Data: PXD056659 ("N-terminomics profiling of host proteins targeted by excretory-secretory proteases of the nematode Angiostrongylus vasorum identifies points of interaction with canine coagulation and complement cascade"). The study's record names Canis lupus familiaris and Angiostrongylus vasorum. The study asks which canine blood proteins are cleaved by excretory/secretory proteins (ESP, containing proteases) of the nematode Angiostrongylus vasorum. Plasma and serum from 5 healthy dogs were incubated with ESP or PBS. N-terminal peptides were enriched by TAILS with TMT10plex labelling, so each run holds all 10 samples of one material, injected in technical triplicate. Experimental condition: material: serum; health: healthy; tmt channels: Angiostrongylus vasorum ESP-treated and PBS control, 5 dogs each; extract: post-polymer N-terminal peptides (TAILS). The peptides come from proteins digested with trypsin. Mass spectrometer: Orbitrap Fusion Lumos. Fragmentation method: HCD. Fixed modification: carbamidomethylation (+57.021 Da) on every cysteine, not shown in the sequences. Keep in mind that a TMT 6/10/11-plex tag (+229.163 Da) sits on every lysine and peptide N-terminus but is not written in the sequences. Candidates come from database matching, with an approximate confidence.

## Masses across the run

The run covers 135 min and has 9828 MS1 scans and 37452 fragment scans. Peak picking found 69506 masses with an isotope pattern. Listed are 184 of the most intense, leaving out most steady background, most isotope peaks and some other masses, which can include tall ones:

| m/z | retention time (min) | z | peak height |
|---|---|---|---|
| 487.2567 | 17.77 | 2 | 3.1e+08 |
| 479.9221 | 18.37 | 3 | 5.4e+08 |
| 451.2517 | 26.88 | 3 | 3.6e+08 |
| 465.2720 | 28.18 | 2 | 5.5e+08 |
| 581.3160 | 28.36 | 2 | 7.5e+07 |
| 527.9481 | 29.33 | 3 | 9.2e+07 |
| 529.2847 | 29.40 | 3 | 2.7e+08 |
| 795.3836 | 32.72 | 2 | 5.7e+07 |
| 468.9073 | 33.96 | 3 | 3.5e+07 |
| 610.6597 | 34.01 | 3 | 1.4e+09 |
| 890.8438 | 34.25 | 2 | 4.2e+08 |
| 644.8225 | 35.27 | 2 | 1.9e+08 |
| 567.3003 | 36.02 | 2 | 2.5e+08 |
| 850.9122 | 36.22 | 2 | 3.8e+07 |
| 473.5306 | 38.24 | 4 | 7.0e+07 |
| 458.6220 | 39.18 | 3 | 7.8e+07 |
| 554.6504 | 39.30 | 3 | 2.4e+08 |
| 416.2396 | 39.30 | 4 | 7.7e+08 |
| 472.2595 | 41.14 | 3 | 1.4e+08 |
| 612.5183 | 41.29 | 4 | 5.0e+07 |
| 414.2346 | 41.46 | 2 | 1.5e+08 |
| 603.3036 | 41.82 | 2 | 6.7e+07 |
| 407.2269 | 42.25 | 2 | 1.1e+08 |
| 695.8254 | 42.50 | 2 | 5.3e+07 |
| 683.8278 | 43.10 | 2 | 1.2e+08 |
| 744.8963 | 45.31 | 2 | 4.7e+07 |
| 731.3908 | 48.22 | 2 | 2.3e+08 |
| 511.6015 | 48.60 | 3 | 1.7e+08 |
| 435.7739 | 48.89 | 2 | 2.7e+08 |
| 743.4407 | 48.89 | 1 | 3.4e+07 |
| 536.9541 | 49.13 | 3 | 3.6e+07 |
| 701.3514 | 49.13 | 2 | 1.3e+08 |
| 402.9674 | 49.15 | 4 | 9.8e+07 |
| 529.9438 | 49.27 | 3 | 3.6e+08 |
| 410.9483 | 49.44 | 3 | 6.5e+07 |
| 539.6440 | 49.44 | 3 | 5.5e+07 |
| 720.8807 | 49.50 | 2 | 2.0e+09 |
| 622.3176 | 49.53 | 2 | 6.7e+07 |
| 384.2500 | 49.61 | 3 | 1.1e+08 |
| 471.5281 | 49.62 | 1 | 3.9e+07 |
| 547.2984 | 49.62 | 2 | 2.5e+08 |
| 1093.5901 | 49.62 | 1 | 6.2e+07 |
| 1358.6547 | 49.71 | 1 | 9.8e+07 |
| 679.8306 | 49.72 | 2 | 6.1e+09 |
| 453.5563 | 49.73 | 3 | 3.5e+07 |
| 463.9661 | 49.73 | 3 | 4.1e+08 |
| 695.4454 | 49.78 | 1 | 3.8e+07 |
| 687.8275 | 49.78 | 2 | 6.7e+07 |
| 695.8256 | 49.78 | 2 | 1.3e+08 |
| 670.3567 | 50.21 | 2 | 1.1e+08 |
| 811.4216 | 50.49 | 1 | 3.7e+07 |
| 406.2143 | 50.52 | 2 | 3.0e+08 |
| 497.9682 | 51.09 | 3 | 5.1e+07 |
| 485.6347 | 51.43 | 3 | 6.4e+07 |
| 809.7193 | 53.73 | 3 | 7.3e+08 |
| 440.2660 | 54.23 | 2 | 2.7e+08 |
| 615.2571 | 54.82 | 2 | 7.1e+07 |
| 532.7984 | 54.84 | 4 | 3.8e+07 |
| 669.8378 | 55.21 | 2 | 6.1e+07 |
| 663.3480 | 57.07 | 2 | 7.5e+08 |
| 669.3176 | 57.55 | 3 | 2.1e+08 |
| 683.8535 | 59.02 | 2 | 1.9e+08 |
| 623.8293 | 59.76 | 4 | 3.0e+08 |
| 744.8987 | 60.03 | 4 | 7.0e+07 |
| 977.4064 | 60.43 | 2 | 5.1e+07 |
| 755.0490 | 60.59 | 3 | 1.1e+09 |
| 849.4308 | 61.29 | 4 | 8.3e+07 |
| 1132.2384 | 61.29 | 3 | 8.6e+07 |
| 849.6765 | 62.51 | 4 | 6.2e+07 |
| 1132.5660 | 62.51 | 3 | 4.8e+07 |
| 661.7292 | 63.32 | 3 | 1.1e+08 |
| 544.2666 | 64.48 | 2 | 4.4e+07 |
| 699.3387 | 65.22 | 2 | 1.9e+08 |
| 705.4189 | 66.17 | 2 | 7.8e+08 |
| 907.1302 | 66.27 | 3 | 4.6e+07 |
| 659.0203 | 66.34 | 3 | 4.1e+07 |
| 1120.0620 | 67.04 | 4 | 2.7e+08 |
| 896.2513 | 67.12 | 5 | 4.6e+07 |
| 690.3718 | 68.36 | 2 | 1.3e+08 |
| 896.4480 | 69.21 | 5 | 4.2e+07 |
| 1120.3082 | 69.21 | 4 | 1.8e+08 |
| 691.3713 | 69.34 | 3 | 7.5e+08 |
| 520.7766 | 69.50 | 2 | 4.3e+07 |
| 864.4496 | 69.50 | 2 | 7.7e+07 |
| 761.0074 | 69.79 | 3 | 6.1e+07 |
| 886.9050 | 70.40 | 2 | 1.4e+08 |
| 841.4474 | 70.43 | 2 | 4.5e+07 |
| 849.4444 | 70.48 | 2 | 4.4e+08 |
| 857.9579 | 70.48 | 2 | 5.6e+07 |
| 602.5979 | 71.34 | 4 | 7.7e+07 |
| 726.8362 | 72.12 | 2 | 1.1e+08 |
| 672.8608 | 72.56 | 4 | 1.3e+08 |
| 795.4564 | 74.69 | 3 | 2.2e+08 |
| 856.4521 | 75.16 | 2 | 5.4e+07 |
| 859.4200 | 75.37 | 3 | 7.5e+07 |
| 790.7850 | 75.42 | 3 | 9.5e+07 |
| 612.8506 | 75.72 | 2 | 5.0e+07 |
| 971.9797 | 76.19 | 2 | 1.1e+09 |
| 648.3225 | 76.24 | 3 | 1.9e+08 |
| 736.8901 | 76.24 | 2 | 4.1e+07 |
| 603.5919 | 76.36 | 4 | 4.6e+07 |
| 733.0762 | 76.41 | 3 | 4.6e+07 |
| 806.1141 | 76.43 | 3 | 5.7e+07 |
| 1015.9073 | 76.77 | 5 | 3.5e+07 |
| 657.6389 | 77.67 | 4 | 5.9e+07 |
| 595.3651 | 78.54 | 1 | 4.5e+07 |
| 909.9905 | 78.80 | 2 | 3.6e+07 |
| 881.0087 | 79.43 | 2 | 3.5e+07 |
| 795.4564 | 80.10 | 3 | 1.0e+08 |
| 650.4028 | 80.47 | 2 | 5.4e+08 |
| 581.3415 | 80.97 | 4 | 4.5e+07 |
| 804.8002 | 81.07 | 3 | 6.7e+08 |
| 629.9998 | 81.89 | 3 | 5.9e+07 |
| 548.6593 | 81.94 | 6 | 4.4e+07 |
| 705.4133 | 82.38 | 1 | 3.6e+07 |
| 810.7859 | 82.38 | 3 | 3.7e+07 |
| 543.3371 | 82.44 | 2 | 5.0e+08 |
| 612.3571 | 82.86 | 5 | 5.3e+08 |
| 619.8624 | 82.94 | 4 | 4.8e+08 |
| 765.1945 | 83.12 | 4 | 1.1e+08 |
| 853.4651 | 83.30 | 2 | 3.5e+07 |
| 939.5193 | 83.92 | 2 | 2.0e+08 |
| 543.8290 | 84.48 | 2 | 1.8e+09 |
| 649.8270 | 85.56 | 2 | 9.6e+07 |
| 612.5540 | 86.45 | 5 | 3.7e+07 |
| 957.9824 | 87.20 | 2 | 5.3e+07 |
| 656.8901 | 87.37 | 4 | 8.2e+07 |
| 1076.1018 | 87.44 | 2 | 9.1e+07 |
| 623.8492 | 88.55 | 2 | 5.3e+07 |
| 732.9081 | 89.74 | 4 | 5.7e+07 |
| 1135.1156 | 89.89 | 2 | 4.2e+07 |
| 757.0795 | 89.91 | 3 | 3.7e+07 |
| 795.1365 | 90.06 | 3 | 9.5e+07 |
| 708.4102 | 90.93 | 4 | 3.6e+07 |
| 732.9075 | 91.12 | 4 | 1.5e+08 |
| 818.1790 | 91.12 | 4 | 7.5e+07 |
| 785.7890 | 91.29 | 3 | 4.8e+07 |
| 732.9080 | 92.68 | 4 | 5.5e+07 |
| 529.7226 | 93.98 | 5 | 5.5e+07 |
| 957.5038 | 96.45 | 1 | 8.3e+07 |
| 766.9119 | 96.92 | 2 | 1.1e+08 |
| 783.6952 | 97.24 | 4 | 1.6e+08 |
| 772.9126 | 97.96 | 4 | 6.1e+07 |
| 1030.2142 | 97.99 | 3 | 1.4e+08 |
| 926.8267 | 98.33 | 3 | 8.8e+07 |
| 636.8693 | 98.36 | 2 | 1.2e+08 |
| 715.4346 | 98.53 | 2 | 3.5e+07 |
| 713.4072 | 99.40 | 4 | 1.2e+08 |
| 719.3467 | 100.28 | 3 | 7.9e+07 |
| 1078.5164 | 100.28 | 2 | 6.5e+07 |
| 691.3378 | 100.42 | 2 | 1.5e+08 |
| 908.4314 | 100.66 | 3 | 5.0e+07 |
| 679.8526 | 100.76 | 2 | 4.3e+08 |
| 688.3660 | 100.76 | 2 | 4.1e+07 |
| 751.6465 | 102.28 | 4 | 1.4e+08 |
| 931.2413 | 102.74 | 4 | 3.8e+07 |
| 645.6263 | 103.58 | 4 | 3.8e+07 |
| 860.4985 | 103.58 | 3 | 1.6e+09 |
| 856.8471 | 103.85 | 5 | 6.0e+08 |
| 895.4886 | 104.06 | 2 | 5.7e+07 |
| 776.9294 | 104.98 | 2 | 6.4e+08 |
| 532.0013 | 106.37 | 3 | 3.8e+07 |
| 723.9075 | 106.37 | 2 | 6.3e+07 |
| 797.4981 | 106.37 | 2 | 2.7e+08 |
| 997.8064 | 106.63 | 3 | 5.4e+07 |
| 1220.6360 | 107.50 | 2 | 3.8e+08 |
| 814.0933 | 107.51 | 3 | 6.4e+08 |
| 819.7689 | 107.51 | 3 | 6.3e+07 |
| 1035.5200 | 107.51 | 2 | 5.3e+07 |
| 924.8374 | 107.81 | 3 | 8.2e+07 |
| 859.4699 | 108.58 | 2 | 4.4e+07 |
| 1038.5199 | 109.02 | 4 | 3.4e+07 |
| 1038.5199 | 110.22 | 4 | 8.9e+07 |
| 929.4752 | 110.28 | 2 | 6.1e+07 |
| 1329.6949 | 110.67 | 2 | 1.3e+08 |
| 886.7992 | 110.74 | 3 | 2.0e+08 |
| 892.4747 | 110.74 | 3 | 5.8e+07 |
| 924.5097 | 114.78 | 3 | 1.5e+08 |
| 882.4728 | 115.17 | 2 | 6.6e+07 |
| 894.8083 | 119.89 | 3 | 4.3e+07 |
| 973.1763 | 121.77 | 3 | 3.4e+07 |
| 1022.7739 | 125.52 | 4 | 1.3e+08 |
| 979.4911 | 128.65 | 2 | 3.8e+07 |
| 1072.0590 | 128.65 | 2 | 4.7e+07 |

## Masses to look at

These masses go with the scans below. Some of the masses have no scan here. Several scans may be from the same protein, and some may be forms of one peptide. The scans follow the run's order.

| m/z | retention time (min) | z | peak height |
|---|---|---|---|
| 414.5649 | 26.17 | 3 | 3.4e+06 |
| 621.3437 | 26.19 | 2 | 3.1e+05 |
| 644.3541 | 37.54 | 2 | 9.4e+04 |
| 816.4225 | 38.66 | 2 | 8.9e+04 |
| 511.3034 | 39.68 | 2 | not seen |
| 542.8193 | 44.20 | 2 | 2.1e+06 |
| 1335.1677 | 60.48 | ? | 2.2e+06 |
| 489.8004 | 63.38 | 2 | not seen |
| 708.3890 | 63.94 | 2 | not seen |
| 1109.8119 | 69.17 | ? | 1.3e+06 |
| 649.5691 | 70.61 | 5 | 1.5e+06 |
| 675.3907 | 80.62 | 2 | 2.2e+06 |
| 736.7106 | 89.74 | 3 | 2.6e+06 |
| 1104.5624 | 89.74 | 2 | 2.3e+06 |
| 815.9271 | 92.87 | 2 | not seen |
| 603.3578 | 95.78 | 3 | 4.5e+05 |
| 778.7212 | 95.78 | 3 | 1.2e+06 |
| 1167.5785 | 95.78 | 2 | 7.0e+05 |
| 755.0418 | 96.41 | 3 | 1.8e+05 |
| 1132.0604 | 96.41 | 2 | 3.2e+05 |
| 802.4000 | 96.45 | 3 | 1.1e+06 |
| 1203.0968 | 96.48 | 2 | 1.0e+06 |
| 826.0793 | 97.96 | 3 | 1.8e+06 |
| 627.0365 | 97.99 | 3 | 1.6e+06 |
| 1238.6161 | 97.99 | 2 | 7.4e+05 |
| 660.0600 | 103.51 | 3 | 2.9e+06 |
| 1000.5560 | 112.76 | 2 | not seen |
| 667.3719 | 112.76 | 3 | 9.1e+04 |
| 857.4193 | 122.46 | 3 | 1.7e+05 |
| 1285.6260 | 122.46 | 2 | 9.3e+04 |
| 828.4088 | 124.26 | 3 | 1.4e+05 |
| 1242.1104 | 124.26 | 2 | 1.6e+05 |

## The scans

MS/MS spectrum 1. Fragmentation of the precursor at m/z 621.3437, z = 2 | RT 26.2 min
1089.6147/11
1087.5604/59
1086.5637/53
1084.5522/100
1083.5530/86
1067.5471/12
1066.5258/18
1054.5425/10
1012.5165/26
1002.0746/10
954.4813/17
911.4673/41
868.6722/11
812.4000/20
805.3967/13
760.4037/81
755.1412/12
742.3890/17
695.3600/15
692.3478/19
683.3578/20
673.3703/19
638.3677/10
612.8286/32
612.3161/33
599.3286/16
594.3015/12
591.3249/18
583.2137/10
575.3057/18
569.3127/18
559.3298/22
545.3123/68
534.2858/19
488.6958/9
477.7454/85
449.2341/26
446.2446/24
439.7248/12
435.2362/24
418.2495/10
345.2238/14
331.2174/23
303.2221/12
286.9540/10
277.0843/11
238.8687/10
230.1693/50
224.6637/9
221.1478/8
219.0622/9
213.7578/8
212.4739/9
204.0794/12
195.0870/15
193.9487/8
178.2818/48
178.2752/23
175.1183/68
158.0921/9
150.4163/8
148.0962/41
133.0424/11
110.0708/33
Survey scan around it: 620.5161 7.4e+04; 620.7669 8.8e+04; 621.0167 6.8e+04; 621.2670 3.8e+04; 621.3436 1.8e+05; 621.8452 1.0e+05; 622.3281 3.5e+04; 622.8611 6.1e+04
Interpreted peaks:
477.75  b7^2+
760.40  b5
175.12  y1
230.17  whole tag
911.47  y8
110.07  immonium H
612.83  parent-NH3^2+
449.23  b6^2+
331.22  b1
559.33  b3
683.36  y6
812.40  y7
673.37  b4
534.29  b8^2+
569.31  y5
742.39  b5-H2O
954.48  b7
345.22  y3
303.22  a1
158.09  y1-NH3
Peptide call: TVENSHGLR
Conf.: near certain, 99%
Source protein: C4a anaphylatoxin (LOC481722, A0A8P0PB17, Canis lupus)

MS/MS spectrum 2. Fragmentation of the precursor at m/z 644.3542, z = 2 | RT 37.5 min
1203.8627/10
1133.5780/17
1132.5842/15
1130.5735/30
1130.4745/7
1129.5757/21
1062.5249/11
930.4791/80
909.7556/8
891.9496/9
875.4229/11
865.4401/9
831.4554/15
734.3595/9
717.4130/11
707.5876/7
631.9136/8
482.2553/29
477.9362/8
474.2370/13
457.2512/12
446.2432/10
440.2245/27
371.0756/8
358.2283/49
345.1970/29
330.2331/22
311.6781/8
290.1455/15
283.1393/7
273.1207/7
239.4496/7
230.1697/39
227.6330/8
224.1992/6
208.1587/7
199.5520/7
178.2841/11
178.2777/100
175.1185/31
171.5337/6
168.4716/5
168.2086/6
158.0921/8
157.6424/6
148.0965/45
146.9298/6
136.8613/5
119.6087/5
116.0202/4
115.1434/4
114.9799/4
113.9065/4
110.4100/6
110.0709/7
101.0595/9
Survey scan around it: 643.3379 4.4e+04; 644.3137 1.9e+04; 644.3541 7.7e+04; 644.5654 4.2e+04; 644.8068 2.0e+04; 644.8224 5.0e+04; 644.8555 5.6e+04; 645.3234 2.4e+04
Interpreted peaks:
930.48  y8
358.23  b1
230.17  whole tag
175.12  y1
440.22  y4-NH3
330.23  a1
831.46  b5
474.24  int. PVYN
457.25  y4
717.41  b4
734.36  y6
158.09  y1-NH3
283.14  int. PGQ
Peptide call: QPVYNPGQR
Conf.: near certain, 98%
Source protein: C4a anaphylatoxin (LOC481722, A0A8P0PB17, Canis lupus)

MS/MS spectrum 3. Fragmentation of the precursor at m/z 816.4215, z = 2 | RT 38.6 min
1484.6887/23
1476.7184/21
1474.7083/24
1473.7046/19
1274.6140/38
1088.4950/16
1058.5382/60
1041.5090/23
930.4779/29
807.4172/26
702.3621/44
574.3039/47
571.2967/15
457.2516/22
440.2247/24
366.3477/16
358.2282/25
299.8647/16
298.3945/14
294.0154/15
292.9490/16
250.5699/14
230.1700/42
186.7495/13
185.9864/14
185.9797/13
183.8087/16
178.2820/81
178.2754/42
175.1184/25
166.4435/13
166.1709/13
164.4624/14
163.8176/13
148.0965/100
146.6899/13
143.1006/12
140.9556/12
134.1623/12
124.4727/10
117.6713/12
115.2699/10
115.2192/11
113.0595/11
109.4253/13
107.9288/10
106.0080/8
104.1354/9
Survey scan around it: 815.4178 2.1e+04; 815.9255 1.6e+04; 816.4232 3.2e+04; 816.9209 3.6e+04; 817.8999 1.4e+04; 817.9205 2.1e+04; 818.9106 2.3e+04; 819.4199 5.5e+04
Relative to scan 2, this peptide measures about 344.13 Da heavier. Shared peaks include that scan's b1, y1, y4 and y8.
Interpreted peaks:
1058.54  y9
574.30  b3
702.36  b4
230.17  whole tag
1274.61  y11
930.48  y8
807.42  parent-H2O^2+
175.12  y1
358.23  b1
440.22  y4-NH3
1041.51  y9-NH3
457.25  y4
571.30  y5
Peptide call: QTDQPVYNPGQR
Conf.: near certain, 99%
Source protein: C4a anaphylatoxin (LOC481722, A0A8P0PB17, Canis lupus)

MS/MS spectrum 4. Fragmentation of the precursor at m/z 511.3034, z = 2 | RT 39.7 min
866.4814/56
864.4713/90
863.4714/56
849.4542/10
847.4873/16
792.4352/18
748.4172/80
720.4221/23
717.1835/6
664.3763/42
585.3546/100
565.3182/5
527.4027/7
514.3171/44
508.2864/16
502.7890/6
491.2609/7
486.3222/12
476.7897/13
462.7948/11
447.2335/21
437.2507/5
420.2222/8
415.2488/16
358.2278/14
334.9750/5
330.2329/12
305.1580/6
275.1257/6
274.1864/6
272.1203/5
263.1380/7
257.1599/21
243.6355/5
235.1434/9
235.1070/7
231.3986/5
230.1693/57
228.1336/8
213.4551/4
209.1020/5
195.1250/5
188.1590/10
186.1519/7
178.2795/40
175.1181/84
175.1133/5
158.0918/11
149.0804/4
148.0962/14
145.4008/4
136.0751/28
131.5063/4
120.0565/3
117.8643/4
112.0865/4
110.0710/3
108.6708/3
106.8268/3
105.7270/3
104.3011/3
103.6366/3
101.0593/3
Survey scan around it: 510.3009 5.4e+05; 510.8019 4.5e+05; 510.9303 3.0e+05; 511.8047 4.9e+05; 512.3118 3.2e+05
Interpreted peaks:
585.35  b4
175.12  y1
748.42  b5
230.17  whole tag
514.32  b3
664.38  y6
136.08  immonium Y
720.42  a5
257.16  y2-NH3
847.49  b6
508.29  y4
415.25  b2
358.23  b1
486.32  a3
330.23  a1
158.09  y1-NH3
235.14  int. YV-CO
420.22  y3-NH3
228.13  int. GVA
491.26  y4-NH3
235.11  int. AY
263.14  int. YV
274.19  y2
502.79  parent-NH3^2+
437.25  y3
112.09  immonium R-NH3
Peptide call: QGVAYVR
Conf.: near certain, 99%
Source protein: C4a anaphylatoxin (LOC481722, A0A8P0PB17, Canis lupus)

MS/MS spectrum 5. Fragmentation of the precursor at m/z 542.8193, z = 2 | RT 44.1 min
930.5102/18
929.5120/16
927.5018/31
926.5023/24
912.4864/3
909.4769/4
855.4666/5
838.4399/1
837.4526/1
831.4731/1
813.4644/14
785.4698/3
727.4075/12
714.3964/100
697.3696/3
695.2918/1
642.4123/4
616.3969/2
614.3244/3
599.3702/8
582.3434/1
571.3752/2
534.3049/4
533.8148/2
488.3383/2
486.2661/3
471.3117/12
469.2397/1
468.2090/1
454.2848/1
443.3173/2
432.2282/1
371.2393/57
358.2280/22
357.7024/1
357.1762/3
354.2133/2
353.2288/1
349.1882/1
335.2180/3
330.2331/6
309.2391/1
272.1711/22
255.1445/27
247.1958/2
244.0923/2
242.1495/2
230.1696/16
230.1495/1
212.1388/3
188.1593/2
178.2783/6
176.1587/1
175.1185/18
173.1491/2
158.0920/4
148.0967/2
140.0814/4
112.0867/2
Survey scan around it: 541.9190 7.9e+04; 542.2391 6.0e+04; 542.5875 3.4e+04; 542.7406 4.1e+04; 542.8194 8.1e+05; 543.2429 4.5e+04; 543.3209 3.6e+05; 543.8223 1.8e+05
Interpreted peaks:
714.40  b4
371.24  y3
255.14  y2-NH3
272.17  y2
358.23  b1
175.12  y1
230.17  whole tag
813.46  b5
471.31  b2
727.41  y6
599.37  b3
330.23  a1
158.09  y1-NH3
534.30  parent-NH3^2+
357.18  int. LQD
785.47  a5
697.37  b4-NH3
486.27  y4
614.32  y5
443.32  a2
354.21  y3-NH3
571.38  a3
244.09  int. QD
242.15  int. LQ
112.09  immonium R-NH3
533.81  parent-H2O^2+
454.28  b2-NH3
353.23  y3-H2O
582.34  b3-NH3
469.24  y4-NH3
Peptide call: QLQDVPR
Conf.: near certain, 99%
Source protein: C4a anaphylatoxin (LOC481722, A0A8P0PB17, Canis lupus)

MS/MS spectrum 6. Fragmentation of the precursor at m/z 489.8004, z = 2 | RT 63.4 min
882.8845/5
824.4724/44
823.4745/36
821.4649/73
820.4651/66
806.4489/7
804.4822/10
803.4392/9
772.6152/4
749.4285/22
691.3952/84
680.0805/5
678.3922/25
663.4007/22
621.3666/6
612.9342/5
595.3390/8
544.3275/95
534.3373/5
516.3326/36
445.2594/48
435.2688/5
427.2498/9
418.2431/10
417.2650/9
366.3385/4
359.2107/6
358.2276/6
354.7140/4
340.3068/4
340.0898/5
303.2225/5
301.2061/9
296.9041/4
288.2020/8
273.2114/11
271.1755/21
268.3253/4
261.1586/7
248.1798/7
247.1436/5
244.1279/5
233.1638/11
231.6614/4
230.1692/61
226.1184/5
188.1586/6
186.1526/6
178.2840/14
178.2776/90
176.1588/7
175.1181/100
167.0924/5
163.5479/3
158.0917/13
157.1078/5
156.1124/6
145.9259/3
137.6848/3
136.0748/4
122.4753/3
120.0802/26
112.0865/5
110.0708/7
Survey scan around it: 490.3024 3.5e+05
Interpreted peaks:
175.12  y1
544.33  b4
691.40  b5
230.17  whole tag
445.26  b3
516.33  a4
120.08  immonium F
678.39  y6
663.40  a5
271.18  y2-NH3
158.09  y1-NH3
233.16  int. FL-CO
273.21  a1
418.24  y3-NH3
804.48  b6
301.21  b1
427.25  b3-H2O
417.27  a3
288.20  y2
261.16  int. FL
621.37  y5
358.23  b2
157.11  y1-H2O
226.12  int. GSV-H2O
435.27  y3
534.34  y4
247.14  int. VF
244.13  int. GSV
112.09  immonium R-NH3
Peptide call: AGSVFLR
Conf.: near certain, 99%
Source protein: C4a anaphylatoxin (LOC481722, A0A8P0PB17, Canis lupus)

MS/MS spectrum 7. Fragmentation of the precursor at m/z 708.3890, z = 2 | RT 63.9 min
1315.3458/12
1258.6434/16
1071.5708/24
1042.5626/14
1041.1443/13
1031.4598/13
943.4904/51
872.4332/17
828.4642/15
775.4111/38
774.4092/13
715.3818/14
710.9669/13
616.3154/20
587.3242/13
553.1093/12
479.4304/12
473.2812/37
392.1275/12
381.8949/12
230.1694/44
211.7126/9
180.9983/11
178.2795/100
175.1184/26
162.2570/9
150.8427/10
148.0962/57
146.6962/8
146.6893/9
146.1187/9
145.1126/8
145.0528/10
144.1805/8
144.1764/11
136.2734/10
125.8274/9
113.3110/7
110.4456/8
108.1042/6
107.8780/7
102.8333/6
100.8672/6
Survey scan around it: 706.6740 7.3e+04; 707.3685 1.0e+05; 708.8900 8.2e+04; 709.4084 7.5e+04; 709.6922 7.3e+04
Interpreted peaks:
943.49  b6
230.17  whole tag
473.28  y4
175.12  y1
1071.57  y9
828.46  b5
1042.56  b7
715.38  b4
587.32  b3
Peptide call: DEIQLDVQAR
Conf.: near certain, 99%
Source protein: C4a anaphylatoxin (LOC481722, A0A8P0PB17, Canis lupus)

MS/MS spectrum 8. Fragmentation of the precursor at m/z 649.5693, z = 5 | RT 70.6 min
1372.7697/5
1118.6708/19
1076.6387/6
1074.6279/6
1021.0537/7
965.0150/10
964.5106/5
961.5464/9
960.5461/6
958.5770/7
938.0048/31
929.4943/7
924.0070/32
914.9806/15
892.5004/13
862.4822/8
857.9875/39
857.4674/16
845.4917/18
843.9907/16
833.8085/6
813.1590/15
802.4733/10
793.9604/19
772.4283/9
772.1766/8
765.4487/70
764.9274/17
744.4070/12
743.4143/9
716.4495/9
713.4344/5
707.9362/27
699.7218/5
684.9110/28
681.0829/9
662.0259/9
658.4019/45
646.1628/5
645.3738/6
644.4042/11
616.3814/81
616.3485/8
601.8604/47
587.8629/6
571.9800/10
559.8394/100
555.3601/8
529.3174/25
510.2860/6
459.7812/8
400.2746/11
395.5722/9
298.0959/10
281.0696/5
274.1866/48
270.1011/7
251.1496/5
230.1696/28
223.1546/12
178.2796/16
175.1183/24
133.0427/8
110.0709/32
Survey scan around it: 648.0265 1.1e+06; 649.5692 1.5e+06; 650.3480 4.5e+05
Interpreted peaks:
559.84  y8^2+
616.38  y9^2+
765.45  b10^2+
274.19  y2
601.86  b7^2+
658.40  b8^2+
857.99  b12^2+
110.07  immonium H
938.00  b13^2+
684.91  y10^2+
230.17  whole tag
707.94  b9^2+
529.32  b3
175.12  y1
793.96  b11^2+
1118.67  y8
764.93  y11^2+
857.47  y13^2+
914.98  y14^2+
744.41  b5
223.15  int. HI-CO
400.27  b2
571.98  y13^3+
965.02  y15^2+ M+1
298.10  int. CH
459.78  y6^2+
133.04  immonium C(cam)
616.35  b4
1021.05  y16^2+
929.49  b13-NH3^2+
270.10  int. CH-CO
833.81  y18^3+
510.29  y11^3+
645.37  int. SKAE
964.51  y15^2+
251.15  int. HI
Peptide call: GLESQTKLVDGQCHISLSKAEVR with an M+1 precursor
Conf.: near certain, 99%
Source protein: C4a anaphylatoxin (LOC481722, A0A8P0PB17, Canis lupus)

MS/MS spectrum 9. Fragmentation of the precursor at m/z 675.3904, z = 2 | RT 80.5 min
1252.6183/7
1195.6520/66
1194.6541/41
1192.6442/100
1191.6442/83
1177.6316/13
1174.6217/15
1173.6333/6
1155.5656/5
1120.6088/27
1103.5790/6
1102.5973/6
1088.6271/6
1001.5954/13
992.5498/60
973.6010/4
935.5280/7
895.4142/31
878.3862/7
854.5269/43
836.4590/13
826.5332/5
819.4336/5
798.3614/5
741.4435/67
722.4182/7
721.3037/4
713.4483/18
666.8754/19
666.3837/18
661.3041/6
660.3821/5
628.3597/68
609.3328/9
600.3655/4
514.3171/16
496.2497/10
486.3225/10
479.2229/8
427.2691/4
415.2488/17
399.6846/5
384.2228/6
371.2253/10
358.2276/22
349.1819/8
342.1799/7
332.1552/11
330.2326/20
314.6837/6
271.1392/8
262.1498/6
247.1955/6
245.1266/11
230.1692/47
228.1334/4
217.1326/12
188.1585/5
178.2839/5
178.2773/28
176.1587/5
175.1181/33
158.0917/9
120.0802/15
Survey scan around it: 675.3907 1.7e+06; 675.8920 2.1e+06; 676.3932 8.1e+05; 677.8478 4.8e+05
Interpreted peaks:
628.36  b4
741.44  b5
992.55  y9
230.17  whole tag
854.53  b6
175.12  y1
358.23  b1
330.23  a1
666.88  parent-NH3^2+
713.45  a5
666.38  parent-H2O^2+
415.25  b2
514.32  b3
120.08  immonium F
1001.60  b7
836.46  y7
332.16  y3-NH3
245.13  y2-NH3
486.32  a3
496.25  y4
609.33  y5
158.09  y1-NH3
349.18  y3
479.22  y4-NH3
271.14  int. GVN
722.42  y6
935.53  y8
384.22  int. GVNL
1088.63  b8
262.15  y2
819.43  y7-NH3
826.53  a6
600.37  a4
973.60  a7
228.13  int. NL
Peptide call: QGVNLLFSSR
Conf.: near certain, 99%
Source protein: C4a anaphylatoxin (LOC481722, A0A8P0PB17, Canis lupus)

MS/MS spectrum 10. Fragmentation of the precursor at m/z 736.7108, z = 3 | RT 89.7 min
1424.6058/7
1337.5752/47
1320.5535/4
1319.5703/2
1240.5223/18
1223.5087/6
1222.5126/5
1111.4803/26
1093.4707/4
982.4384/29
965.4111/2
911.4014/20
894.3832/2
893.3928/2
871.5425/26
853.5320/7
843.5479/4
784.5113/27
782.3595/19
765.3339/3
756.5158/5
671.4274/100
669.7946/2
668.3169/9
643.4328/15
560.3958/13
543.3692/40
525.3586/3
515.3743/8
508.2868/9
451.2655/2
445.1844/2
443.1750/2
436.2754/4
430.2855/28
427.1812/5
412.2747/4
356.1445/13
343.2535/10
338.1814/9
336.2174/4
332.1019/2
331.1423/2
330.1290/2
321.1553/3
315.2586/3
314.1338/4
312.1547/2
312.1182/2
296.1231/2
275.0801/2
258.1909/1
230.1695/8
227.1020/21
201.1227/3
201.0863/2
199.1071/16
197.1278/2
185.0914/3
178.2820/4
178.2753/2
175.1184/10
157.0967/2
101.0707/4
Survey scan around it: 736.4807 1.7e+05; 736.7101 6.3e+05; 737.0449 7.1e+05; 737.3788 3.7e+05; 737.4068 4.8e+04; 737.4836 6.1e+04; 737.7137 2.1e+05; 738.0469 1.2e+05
Interpreted peaks:
671.43  b4
1337.58  y11
543.37  b3
982.44  y8
430.29  b2
784.51  b5
1111.48  y9
871.54  b6
227.10  int. PE
911.40  y7
782.36  y6
1240.52  y10
199.11  int. PE-CO
643.43  a4
356.14  int. PEE
343.25  b1
175.12  y1
668.32  y5
338.18  y2
508.29  y4
230.17  whole tag
515.37  a3
1424.61  y12
853.53  b6-H2O
1223.51  y10-H2O M+1
756.52  a5
1222.51  y10-H2O
427.18  int. PEEA
843.55  a6
1093.47  y9-H2O
412.27  b2-H2O
1320.55  y11-NH3
314.13  int. SPE
101.07  immonium Q
185.09  int. SP
315.26  a1
765.33  y6-NH3
525.36  b3-H2O
321.16  y2-NH3
201.12  int. SL
894.38  y7-NH3
275.08  int. NC
893.39  y7-H2O
332.10  int. NCG
157.10  int. SP-CO
330.13  int. EEA
1319.57  y11-H2O
451.27  y3
201.09  int. EA
331.14  int. CGL
312.12  int. EEA-H2O
296.12  int. SPE-H2O
965.41  y8-NH3
443.18  int. SPEE
445.18  int. NCGL
Peptide call: LSLQISPEEAENCGLYR
Conf.: near certain, 99%
Source protein: C4a anaphylatoxin (LOC481722, A0A8P0PB17, Canis lupus)

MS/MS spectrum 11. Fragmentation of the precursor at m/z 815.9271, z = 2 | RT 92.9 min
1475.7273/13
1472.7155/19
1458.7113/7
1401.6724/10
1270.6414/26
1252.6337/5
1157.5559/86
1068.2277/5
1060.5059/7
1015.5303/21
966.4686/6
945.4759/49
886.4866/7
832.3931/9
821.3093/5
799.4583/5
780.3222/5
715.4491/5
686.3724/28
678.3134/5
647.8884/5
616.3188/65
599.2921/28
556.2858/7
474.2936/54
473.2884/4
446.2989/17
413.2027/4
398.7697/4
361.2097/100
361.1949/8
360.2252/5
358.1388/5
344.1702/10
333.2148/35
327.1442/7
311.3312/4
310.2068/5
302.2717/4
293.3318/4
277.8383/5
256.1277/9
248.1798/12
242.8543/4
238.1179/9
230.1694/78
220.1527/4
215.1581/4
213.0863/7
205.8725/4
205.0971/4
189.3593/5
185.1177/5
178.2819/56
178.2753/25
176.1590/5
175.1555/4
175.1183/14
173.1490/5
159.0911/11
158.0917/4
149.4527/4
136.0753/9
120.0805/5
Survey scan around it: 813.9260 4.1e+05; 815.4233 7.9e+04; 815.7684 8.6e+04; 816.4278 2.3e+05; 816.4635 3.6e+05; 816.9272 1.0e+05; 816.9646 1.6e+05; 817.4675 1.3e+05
Interpreted peaks:
361.21  b1
1157.56  y10
230.17  whole tag
616.32  y5
474.29  b2
945.48  y8
333.21  a1
686.37  b4
599.29  y5-NH3
1270.64  b10
1015.53  b7
446.30  a2
175.12  y1
159.09  immonium W
344.17  y2-NH3
238.12  int. PGT-H2O
832.39  y7
256.13  int. PGT
361.19  y2
886.49  b6
213.09  int. PD
1060.51  y9
1252.63  b10-H2O
799.46  b5
158.09  y1-NH3
413.20  int. PDIS
Peptide call: MIPDISEPGTWR
Conf.: near certain, 99%
Source protein: C4a anaphylatoxin (LOC481722, A0A8P0PB17, Canis lupus)

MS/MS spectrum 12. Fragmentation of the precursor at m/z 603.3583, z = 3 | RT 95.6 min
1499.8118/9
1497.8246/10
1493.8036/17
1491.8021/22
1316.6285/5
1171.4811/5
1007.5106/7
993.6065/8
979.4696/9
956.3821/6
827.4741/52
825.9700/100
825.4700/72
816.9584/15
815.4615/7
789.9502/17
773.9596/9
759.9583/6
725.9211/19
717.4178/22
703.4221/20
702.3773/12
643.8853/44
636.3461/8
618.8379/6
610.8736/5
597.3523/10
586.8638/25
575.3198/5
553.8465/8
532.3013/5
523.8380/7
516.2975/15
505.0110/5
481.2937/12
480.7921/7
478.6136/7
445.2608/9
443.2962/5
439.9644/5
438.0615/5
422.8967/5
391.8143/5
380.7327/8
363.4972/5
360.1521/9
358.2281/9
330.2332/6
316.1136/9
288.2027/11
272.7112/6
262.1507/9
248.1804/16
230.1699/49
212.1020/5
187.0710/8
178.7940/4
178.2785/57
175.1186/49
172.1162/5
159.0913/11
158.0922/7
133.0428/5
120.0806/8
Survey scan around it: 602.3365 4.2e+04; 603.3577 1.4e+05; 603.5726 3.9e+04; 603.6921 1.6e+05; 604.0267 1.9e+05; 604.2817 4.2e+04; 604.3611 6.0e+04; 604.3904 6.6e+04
Interpreted peaks:
175.12  y1
230.17  whole tag
643.89  b7^2+
586.86  b6^2+
717.42  b8^2+
725.92  y10^2+
516.30  b3
702.38  b4
159.09  immonium W
597.35  parent-H2O^3+
262.15  y2
773.96  b9^2+
358.23  b1
445.26  b2
553.85  y7^2+
993.61  y6
636.35  y5
120.08  immonium F
815.46  b5
158.09  y1-NH3
330.23  a1
Peptide call: QSAWLKNFLSR
Conf.: near certain, 99%
Source protein: C4a anaphylatoxin (LOC481722, A0A8P0PB17, Canis lupus)

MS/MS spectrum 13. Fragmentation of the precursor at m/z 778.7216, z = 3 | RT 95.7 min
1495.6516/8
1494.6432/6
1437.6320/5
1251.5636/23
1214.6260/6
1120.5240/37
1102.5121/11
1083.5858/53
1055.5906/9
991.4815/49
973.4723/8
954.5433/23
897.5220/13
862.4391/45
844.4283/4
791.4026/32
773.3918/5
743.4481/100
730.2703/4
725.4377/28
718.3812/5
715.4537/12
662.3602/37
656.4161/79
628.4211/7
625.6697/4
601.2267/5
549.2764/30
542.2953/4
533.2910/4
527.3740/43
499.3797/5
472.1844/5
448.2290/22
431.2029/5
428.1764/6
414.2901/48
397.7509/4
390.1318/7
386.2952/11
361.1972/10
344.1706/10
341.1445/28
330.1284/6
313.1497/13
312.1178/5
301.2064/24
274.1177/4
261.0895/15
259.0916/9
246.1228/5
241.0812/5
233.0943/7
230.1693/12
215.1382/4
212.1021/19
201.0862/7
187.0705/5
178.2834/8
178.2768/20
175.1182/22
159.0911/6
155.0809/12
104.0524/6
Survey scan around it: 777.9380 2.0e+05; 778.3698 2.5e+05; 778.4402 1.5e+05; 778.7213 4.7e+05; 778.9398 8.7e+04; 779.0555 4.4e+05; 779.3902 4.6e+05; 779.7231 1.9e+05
Interpreted peaks:
743.45  b5
656.42  b4
1083.59  b9
991.48  y8
414.29  b2
862.44  y7
527.37  b3
662.36  y5
1120.52  y9
791.40  y6
549.28  y4
341.14  int. PGGE
725.44  b5-H2O
301.21  b1
954.54  b8
1251.56  y10
175.12  y1
448.23  y3
212.10  int. PGG
261.09  int. EM
897.52  b7
715.45  a5
155.08  int. PG
230.17  whole tag
386.30  a2
1102.51  y9-H2O
361.20  y2
344.17  y2-NH3
1055.59  a9
259.09  int. EE
1495.65  y13 M+1
973.47  y8-H2O
628.42  a4
201.09  int. EA
390.13  int. EME
233.09  int. EM-CO
1214.63  b10
104.05  immonium M
1494.64  y13
330.13  int. EEA
159.09  immonium W
1437.63  y12
499.38  a3
246.12  int. SW-CO
241.08  int. EE-H2O
312.12  int. EEA-H2O
187.07  int. GE
601.23  int. PGGEME
472.18  int. PGGEM
773.39  y6-H2O
431.20  y3-NH3
215.14  int. LT
844.43  y7-H2O
274.12  int. SW
Peptide call: AIIESPGGEMEEAELTSWR
Conf.: near certain, 99%
Source protein: C4a anaphylatoxin (LOC481722, A0A8P0PB17, Canis lupus)

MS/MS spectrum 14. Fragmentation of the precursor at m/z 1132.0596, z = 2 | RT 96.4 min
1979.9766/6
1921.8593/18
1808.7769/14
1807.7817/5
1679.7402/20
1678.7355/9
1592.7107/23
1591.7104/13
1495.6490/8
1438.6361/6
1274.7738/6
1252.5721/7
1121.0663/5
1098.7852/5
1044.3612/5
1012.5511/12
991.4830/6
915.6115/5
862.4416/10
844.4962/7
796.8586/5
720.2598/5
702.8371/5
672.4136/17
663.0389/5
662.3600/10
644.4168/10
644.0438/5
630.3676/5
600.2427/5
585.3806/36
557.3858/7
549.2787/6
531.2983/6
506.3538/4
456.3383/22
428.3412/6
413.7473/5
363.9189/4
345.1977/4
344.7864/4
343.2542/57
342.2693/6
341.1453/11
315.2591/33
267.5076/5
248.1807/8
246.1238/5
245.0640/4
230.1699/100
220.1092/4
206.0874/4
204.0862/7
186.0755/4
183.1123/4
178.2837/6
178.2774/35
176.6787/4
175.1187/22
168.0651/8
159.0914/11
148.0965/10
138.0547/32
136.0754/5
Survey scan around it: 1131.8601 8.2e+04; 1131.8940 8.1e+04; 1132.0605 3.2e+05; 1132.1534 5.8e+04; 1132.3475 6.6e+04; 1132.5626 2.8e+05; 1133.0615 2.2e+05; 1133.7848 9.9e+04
Against scan 13, this peptide measures about 71.04 Da lighter. Recurring here: scan 13's y1, y4, y5, y7 and y8. Shifted by that mass: scan 13's b2 to 343.25 (b1 here), b3 to 456.34 (b2 here), b4 to 585.38 (b3 here), b5 to 672.41 (b4 here), b9 to 1012.55 (b8 here).
Interpreted peaks:
230.17  whole tag
343.25  b1
585.38  b3
315.26  a1
1592.71  y14 M+1
456.34  b2
175.12  y1
672.41  b4
1591.71  y14
1012.55  b8
159.09  immonium W
341.15  int. PGGE
662.36  y5
862.44  y7
644.42  a4
1678.74  y15
557.39  a3
991.48  y8
549.28  y4
428.34  a2
1807.78  y16
Peptide call: IIESPGGEMEEAELTSWR
Conf.: near certain, 99%
Source protein: C4a anaphylatoxin (LOC481722, A0A8P0PB17, Canis lupus)

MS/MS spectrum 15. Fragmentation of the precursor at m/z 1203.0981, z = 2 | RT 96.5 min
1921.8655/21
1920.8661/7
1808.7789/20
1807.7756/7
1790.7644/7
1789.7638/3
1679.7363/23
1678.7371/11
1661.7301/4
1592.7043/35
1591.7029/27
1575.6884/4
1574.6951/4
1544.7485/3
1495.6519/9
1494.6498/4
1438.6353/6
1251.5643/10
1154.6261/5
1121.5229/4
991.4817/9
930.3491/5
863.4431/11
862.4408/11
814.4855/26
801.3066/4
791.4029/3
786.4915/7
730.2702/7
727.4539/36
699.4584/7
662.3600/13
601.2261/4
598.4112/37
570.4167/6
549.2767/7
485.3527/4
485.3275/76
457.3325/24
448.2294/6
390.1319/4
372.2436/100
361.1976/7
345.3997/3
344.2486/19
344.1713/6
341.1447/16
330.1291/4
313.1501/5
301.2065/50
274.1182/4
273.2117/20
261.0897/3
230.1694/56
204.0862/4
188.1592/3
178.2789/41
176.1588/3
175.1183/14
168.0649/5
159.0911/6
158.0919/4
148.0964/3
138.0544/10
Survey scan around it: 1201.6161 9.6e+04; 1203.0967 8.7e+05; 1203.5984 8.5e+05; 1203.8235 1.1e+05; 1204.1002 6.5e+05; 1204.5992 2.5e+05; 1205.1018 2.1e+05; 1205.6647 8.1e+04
Against scan 13, the neutral mass is about 71.04 Da heavier. Recurring here: that scan's y3, y4, y5, y6, y7, y8, y10 and y13. Shifted by that mass: that scan's b2 to 485.33 (b3 here), b3 to 598.41 (b4 here), b4 to 727.45 (b5 here), b5 to 814.49 (b6 here), b9 to 1154.63 (b10 here).
Interpreted peaks:
372.24  b2
485.33  b3
230.17  whole tag
301.21  b1
598.41  b4
727.45  b5
1592.70  y14 M+1
1591.70  y14
814.49  b6
457.33  a3
273.21  a1
344.25  a2
341.14  int. PGGE
175.12  y1
662.36  y5
1678.74  y15
863.44  y7 M+1
862.44  y7
1251.56  y10
991.48  y8
549.28  y4
1790.76  y16-NH3
361.20  y2
699.46  a5
1920.87  y17
786.49  a6
1807.78  y16
159.09  immonium W
344.17  y2-NH3
570.42  a4
448.23  y3
1154.63  b10
390.13  int. EME
601.23  int. PGGEME
330.13  int. EEA
274.12  int. SW
158.09  y1-NH3
1494.65  y13
1789.76  y16-H2O
261.09  int. EM
791.40  y6
Peptide call: AAIIESPGGEMEEAELTSWR
Conf.: near certain, 99%
Source protein: C4a anaphylatoxin (LOC481722, A0A8P0PB17, Canis lupus)

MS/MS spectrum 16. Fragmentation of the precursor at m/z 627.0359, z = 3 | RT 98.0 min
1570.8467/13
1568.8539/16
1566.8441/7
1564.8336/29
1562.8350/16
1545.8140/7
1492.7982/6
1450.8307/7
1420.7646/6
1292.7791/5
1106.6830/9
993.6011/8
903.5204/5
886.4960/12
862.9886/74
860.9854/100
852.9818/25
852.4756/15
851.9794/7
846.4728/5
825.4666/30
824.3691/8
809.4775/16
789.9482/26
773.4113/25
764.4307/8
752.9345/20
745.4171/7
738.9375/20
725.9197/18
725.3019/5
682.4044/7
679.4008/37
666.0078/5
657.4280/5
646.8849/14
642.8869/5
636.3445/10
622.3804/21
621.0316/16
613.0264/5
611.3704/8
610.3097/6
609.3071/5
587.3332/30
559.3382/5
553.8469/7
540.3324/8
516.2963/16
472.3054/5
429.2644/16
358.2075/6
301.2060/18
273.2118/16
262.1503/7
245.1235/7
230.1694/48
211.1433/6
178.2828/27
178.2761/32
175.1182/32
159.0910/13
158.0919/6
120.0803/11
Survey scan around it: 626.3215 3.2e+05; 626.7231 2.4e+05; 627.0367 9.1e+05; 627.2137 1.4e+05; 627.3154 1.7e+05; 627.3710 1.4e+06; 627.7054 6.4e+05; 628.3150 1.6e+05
Relative to scan 12, this peptide measures about 71.03 Da heavier. The peaks in common include that scan's y1, y2, y5, y6, y7^2+ and y10^2+. Shifted by that mass: that scan's b1 to 429.26 (b2 here), b2 to 516.30 (b3 here), b3 to 587.33 (b4 here), b4 to 773.41 (b5 here), b5 to 886.50 (b6 here).
Interpreted peaks:
230.17  whole tag
679.40  b8^2+
175.12  y1
587.33  b4
789.95  y11^2+
773.41  b5
622.38  b7^2+
752.93  b9^2+
301.21  b1
725.92  y10^2+
621.03  parent-H2O^3+
429.26  b2
809.48  b10^2+
516.30  b3
273.21  a1
646.88  y8^2+
159.09  immonium W
886.50  b6
120.08  immonium F
636.34  y5
1106.68  y7
993.60  y6
262.15  y2
682.40  y9^2+
553.85  y7^2+
745.42  a5
245.12  y2-NH3
1450.83  y10
158.09  y1-NH3
358.21  y3-NH3
657.43  int. WLK
559.34  a4
472.31  int. KN
Peptide call: AQSAWLKNFLSR
Conf.: near certain, 99%
Source protein: C4a anaphylatoxin (LOC481722, A0A8P0PB17, Canis lupus)

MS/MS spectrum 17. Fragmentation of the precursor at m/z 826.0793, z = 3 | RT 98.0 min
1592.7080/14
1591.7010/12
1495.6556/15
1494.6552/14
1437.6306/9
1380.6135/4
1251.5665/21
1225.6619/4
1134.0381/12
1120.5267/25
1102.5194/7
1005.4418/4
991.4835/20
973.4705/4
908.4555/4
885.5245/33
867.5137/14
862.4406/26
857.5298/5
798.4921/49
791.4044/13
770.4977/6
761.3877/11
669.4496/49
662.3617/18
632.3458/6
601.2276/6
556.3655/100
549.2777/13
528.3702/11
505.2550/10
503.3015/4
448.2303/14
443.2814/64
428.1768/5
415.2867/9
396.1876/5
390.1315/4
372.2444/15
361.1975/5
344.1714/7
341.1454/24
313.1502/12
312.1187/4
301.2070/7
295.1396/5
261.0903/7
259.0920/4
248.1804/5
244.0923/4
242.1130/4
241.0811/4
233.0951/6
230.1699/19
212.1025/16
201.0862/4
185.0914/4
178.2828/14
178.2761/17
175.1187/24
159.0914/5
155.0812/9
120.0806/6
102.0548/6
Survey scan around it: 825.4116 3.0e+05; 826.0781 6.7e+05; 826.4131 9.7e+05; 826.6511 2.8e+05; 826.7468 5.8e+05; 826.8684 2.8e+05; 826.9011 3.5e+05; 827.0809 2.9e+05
Compared with scan 15, the neutral mass is about 71.03 Da heavier. Shared peaks include scan 15's y4, y5, y6, y7, y8, y10, y13 and y14. Moved by the same mass: that scan's b3 to 556.37 (b4 here), b4 to 669.45 (b5 here), b5 to 798.49 (b6 here), b6 to 885.52 (b7 here), b10 to 1225.66 (b11 here).
Interpreted peaks:
556.37  b4
443.28  b3
798.49  b6
669.45  b5
885.52  b7
862.44  y7
1120.53  y9
341.15  int. PGGE
175.12  y1
1251.57  y10
991.48  y8
230.17  whole tag
662.36  y5
212.10  int. PGG
372.24  b2
1495.66  y13 M+1
867.51  b7-H2O
1494.66  y13
448.23  y3
1592.71  y14 M+1
549.28  y4
791.40  y6
1591.70  y14
528.37  a4
1437.63  y12
415.29  a3
155.08  int. PG
261.09  int. EM
301.21  b1
344.17  y2-NH3
1102.52  y9-H2O
770.50  a6
233.10  int. EM-CO
601.23  int. PGGEME
102.05  immonium E
857.53  a7
159.09  immonium W
361.20  y2
1225.66  b11
185.09  int. SP
973.47  y8-H2O
259.09  int. EE
201.09  int. EA
244.09  int. GGE
1380.61  y11
241.08  int. EE-H2O
390.13  int. EME
242.11  int. SPG
Peptide call: AAAIIESPGGEMEEAELTSWR
Conf.: near certain, 99%
Source protein: C4a anaphylatoxin (LOC481722, A0A8P0PB17, Canis lupus)

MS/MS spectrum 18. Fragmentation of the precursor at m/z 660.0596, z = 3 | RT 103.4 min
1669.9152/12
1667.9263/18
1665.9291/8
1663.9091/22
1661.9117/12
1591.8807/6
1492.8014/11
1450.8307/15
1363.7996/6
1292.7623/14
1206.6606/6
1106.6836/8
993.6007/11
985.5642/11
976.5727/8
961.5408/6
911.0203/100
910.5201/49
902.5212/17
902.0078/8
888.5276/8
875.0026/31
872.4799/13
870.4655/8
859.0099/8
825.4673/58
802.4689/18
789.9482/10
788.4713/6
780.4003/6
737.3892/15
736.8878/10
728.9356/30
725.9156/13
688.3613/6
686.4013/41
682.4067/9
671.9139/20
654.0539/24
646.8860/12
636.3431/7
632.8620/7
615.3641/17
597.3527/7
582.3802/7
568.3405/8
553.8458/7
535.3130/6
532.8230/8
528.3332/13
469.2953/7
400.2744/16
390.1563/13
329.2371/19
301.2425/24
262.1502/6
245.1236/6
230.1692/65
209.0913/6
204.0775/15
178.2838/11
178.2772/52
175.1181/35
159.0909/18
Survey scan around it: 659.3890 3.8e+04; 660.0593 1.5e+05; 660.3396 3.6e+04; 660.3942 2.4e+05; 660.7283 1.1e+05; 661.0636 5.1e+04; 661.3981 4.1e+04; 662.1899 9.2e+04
Relative to scan 16, the neutral mass is about 99.07 Da heavier. Shared peaks include scan 16's y6, y7, y7^2+, y8^2+, y9^2+, y10, y10^2+ and y11^2+. Shifted by that mass: scan 16's b1 to 400.27 (b2 here), b2 to 528.33 (b3 here), b3 to 615.36 (b4 here), b4 to 686.40 (b5 here), b5 to 872.48 (b6 here).
Interpreted peaks:
230.17  whole tag
825.47  y12^2+
686.40  b5
175.12  y1
728.94  b9^2+
654.05  parent-H2O^3+
301.24  a1
671.91  b8^2+
329.24  b1
159.09  immonium W
802.47  b10^2+
902.52  b12^2+
615.36  b4
400.27  b2
1450.83  y10
1292.76  y8
528.33  b3
872.48  b6
725.92  y10^2+
646.89  y8^2+
993.60  y6
985.56  b7
789.95  y11^2+
682.41  y9^2+
976.57  y6-NH3
1106.68  y7
859.01  b11^2+
553.85  y7^2+
636.34  y5
597.35  b4-H2O
245.12  y2-NH3
262.15  y2
1363.80  y9
Peptide call: VAQSAWLKNFLSR
Conf.: near certain, 99%
Source protein: C4a anaphylatoxin (LOC481722, A0A8P0PB17, Canis lupus)

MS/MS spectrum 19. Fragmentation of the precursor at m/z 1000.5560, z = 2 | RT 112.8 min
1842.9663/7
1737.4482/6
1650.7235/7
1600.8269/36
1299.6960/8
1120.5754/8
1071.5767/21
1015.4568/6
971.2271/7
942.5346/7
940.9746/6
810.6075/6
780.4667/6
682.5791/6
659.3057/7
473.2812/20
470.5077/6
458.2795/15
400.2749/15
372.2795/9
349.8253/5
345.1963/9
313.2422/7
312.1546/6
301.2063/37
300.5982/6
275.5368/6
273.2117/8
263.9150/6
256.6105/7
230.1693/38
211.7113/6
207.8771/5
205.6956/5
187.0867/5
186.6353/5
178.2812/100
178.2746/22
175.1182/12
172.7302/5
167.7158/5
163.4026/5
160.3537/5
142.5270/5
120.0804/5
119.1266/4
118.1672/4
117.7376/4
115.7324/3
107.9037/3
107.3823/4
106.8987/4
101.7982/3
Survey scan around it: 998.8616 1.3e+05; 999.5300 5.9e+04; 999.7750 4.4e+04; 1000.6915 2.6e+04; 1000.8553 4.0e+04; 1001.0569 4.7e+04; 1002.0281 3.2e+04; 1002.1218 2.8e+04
Compared with scan 7, the neutral mass is about 584.33 Da heavier. The peaks in common include scan 7's y1, y4 and y9.
Interpreted peaks:
230.17  whole tag
301.21  b1
1600.83  y14
1071.58  y9
473.28  y4
400.27  b2
175.12  y1
372.28  a2
273.21  a1
659.31  int. PGFLDE
942.53  y8
120.08  immonium F
Peptide call: AVPGFLDEIQLDVQAR
Conf.: very likely, 90%
Source protein: C4a anaphylatoxin (LOC481722, A0A8P0PB17, Canis lupus)

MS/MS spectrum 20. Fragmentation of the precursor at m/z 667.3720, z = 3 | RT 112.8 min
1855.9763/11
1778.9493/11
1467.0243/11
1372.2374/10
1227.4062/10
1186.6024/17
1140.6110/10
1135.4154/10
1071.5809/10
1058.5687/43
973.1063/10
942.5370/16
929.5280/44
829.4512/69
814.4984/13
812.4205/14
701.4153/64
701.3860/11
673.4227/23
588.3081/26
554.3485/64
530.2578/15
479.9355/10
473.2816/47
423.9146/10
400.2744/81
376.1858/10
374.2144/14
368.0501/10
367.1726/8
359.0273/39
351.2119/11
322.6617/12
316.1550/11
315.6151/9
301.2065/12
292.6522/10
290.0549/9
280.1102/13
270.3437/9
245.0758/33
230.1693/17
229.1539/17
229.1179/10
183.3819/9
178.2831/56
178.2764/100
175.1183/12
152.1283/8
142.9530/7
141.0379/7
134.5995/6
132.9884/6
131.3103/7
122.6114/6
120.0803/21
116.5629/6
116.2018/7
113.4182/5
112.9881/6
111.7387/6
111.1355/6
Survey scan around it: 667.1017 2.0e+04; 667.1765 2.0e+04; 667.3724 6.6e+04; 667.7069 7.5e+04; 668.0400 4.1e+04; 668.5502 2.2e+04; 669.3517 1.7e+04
Same neutral mass as scan 19, at another charge and at about the same time. Shared peaks include that scan's b1, b2, y1, y4, y8 and y9.
Interpreted peaks:
400.27  b2
829.45  y7
701.42  b5
554.35  b4
473.28  y4
929.53  b7
1058.57  b8
245.08  int. DE
588.31  y5
673.42  a5
120.08  immonium F
1186.60  y10
230.17  whole tag
942.54  y8
530.26  int. PGFLD
812.42  y7-NH3
374.21  y3
814.50  b6
301.21  b1
175.12  y1
701.39  y6
1071.58  y9
376.19  int. FLD
229.12  int. LD
Peptide call: AVPGFLDEIQLDVQAR
Conf.: near certain, 99%
Source protein: C4a anaphylatoxin (LOC481722, A0A8P0PB17, Canis lupus)

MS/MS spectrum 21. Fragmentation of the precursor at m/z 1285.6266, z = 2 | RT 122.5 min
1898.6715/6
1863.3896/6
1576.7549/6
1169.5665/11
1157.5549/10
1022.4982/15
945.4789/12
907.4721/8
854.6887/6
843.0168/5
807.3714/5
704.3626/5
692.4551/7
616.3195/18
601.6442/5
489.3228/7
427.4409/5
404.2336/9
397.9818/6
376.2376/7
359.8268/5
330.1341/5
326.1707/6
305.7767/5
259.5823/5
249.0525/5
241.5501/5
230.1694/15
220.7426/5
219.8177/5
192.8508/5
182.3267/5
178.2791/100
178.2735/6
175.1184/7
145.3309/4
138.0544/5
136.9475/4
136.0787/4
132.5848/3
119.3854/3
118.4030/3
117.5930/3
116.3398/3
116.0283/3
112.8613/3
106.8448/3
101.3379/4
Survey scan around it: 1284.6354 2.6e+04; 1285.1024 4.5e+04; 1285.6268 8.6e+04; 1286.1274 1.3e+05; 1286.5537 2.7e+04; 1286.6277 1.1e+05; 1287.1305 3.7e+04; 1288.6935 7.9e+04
Relative to scan 11, this peptide measures about 939.40 Da heavier. Recurring here: scan 11's y1, y5, y8 and y10.
Interpreted peaks:
616.32  y5
1022.50  b7
230.17  whole tag
945.48  y8
1169.57  b8
1157.55  y10
404.23  b2
907.47  b6
489.32  a3
175.12  y1
376.24  a2
326.17  int. IPD
Peptide call: SSIFQDDFMIPDISEPGTWR
Conf.: very likely, 90%
Source protein: C4a anaphylatoxin (LOC481722, A0A8P0PB17, Canis lupus)

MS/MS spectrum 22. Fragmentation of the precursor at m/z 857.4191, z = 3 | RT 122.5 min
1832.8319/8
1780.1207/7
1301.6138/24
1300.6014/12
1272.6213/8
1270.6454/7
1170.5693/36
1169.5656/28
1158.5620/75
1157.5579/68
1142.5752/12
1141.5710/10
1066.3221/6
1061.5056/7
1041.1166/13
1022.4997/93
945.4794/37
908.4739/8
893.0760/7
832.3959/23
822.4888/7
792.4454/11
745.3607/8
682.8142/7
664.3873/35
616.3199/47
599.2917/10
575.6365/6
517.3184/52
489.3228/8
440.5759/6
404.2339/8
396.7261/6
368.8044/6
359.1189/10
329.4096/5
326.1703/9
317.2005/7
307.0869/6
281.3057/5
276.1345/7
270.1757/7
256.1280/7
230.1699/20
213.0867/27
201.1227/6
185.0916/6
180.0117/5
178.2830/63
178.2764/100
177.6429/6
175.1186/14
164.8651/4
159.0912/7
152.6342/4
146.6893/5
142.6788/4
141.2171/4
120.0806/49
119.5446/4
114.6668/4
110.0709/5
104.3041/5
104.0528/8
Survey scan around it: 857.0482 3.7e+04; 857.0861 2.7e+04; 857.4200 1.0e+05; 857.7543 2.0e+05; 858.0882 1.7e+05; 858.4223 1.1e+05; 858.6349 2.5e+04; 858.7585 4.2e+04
Same neutral mass as scan 21, in a different charge state and at about the same time. Shared peaks include scan 21's b2, b7, b8, y1, y5, y8 and y10.
Interpreted peaks:
1022.50  b7
1158.56  y10 M+1
1157.56  y10
517.32  b3
120.08  immonium F
616.32  y5
945.48  y8
1170.57  b8 M+1
664.39  b4
1169.57  b8
213.09  int. PD
832.40  y7
230.17  whole tag
175.12  y1
1142.58  a8 M+1
1300.60  b9
792.45  b5
599.29  y5-NH3
359.12  int. QDD
1141.57  a8
326.17  int. IPD
489.32  a3
745.36  y6
404.23  b2
104.05  immonium M
1270.65  y11
276.13  int. FQ
159.09  immonium W
256.13  int. PGT
317.20  b1
185.09  int. PD-CO
201.12  int. SI
Peptide call: SSIFQDDFMIPDISEPGTWR
Conf.: near certain, 99%
Source protein: C4a anaphylatoxin (LOC481722, A0A8P0PB17, Canis lupus)

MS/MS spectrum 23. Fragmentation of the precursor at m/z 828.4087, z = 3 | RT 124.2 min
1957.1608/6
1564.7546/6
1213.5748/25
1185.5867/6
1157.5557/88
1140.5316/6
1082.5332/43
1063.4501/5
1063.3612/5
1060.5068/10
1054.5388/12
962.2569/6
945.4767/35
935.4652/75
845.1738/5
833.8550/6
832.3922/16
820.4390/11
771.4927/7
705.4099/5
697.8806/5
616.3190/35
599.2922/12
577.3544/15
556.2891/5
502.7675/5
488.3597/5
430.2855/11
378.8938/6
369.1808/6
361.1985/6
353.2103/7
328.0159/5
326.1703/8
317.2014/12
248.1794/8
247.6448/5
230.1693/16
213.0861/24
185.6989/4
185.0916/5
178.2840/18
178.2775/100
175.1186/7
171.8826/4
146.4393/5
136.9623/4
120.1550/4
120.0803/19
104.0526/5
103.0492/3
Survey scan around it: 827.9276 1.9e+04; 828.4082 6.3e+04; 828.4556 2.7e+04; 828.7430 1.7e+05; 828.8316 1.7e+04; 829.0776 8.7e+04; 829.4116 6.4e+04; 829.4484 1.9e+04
Compared with scan 22, this peptide measures about 87.03 Da lighter. The peaks in common include scan 22's b1, y1, y5, y7, y8 and y10. Moved by the same mass: scan 22's b3 to 430.29 (b2 here), b4 to 577.35 (b3 here), b5 to 705.41 (b4 here), b7 to 935.47 (b6 here), b8 to 1082.53 (b7 here).
Interpreted peaks:
1157.56  y10
935.47  b6
1082.53  b7
945.48  y8
616.32  y5
1213.57  b8
213.09  int. PD
120.08  immonium F
230.17  whole tag
832.39  y7
577.35  b3
317.20  b1
599.29  y5-NH3
1054.54  a7
430.29  b2
820.44  b5
1060.51  y9
326.17  int. IPD
175.12  y1
1140.53  y10-NH3
361.20  y2
1185.59  a8
705.41  b4
104.05  immonium M
185.09  int. PD-CO
Peptide call: SIFQDDFMIPDISEPGTWR
Conf.: near certain, 99%
Source protein: C4a anaphylatoxin (LOC481722, A0A8P0PB17, Canis lupus)

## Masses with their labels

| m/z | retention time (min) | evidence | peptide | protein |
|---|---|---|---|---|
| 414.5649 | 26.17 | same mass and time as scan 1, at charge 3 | TVENSHGLR | C4a anaphylatoxin (A0A8P0PB17) |
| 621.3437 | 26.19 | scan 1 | TVENSHGLR | C4a anaphylatoxin (A0A8P0PB17) |
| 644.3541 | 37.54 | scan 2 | QPVYNPGQR | C4a anaphylatoxin (A0A8P0PB17) |
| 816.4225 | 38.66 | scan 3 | QTDQPVYNPGQR | C4a anaphylatoxin (A0A8P0PB17) |
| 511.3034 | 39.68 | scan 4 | QGVAYVR | C4a anaphylatoxin (A0A8P0PB17) |
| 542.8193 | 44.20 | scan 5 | QLQDVPR | C4a anaphylatoxin (A0A8P0PB17) |
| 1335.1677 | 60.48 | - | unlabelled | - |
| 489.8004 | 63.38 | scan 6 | AGSVFLR | C4a anaphylatoxin (A0A8P0PB17) |
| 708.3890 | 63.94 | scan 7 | DEIQLDVQAR | C4a anaphylatoxin (A0A8P0PB17) |
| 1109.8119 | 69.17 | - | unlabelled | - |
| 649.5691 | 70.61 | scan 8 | GLESQTKLVDGQCHISLSKAEVR with an M+1 precursor | C4a anaphylatoxin (A0A8P0PB17) |
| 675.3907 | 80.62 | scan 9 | QGVNLLFSSR | C4a anaphylatoxin (A0A8P0PB17) |
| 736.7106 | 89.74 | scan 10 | LSLQISPEEAENCGLYR | C4a anaphylatoxin (A0A8P0PB17) |
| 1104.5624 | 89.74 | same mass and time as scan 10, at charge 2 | LSLQISPEEAENCGLYR | C4a anaphylatoxin (A0A8P0PB17) |
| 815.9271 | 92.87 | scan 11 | MIPDISEPGTWR | C4a anaphylatoxin (A0A8P0PB17) |
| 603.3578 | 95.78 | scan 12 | QSAWLKNFLSR | C4a anaphylatoxin (A0A8P0PB17) |
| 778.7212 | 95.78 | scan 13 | AIIESPGGEMEEAELTSWR | C4a anaphylatoxin (A0A8P0PB17) |
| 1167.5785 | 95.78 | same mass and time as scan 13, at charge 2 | AIIESPGGEMEEAELTSWR | C4a anaphylatoxin (A0A8P0PB17) |
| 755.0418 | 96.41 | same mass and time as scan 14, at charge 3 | IIESPGGEMEEAELTSWR | C4a anaphylatoxin (A0A8P0PB17) |
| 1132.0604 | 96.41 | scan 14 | IIESPGGEMEEAELTSWR | C4a anaphylatoxin (A0A8P0PB17) |
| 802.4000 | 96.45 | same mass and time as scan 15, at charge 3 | AAIIESPGGEMEEAELTSWR | C4a anaphylatoxin (A0A8P0PB17) |
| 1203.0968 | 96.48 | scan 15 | AAIIESPGGEMEEAELTSWR | C4a anaphylatoxin (A0A8P0PB17) |
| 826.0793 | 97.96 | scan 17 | AAAIIESPGGEMEEAELTSWR | C4a anaphylatoxin (A0A8P0PB17) |
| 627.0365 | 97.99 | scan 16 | AQSAWLKNFLSR | C4a anaphylatoxin (A0A8P0PB17) |
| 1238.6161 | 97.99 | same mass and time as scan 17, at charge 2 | AAAIIESPGGEMEEAELTSWR | C4a anaphylatoxin (A0A8P0PB17) |
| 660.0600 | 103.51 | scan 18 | VAQSAWLKNFLSR | C4a anaphylatoxin (A0A8P0PB17) |
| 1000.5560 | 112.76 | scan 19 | AVPGFLDEIQLDVQAR | C4a anaphylatoxin (A0A8P0PB17) |
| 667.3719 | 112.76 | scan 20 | AVPGFLDEIQLDVQAR | C4a anaphylatoxin (A0A8P0PB17) |
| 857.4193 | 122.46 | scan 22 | SSIFQDDFMIPDISEPGTWR | C4a anaphylatoxin (A0A8P0PB17) |
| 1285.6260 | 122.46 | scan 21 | SSIFQDDFMIPDISEPGTWR | C4a anaphylatoxin (A0A8P0PB17) |
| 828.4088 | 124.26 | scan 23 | SIFQDDFMIPDISEPGTWR | C4a anaphylatoxin (A0A8P0PB17) |
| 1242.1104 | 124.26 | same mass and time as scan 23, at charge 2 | SIFQDDFMIPDISEPGTWR | C4a anaphylatoxin (A0A8P0PB17) |

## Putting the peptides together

- Scans 1, 2, 3, 4, 5, 6, 7, 8, 9, 10, 11, 12, 13, 14, 15, 16, 17, 18, 19, 20, 21, 22 and 23: 21 peptides of C4a anaphylatoxin (LOC481722, A0A8P0PB17, Canis lupus). These scans cover residues 195-201, 206-212, 238-254, 264-276, 281-290, 297-308, 330-338, 347-366, 406-421, 429-435, 450-472 and 493-513 of its 1898 residues.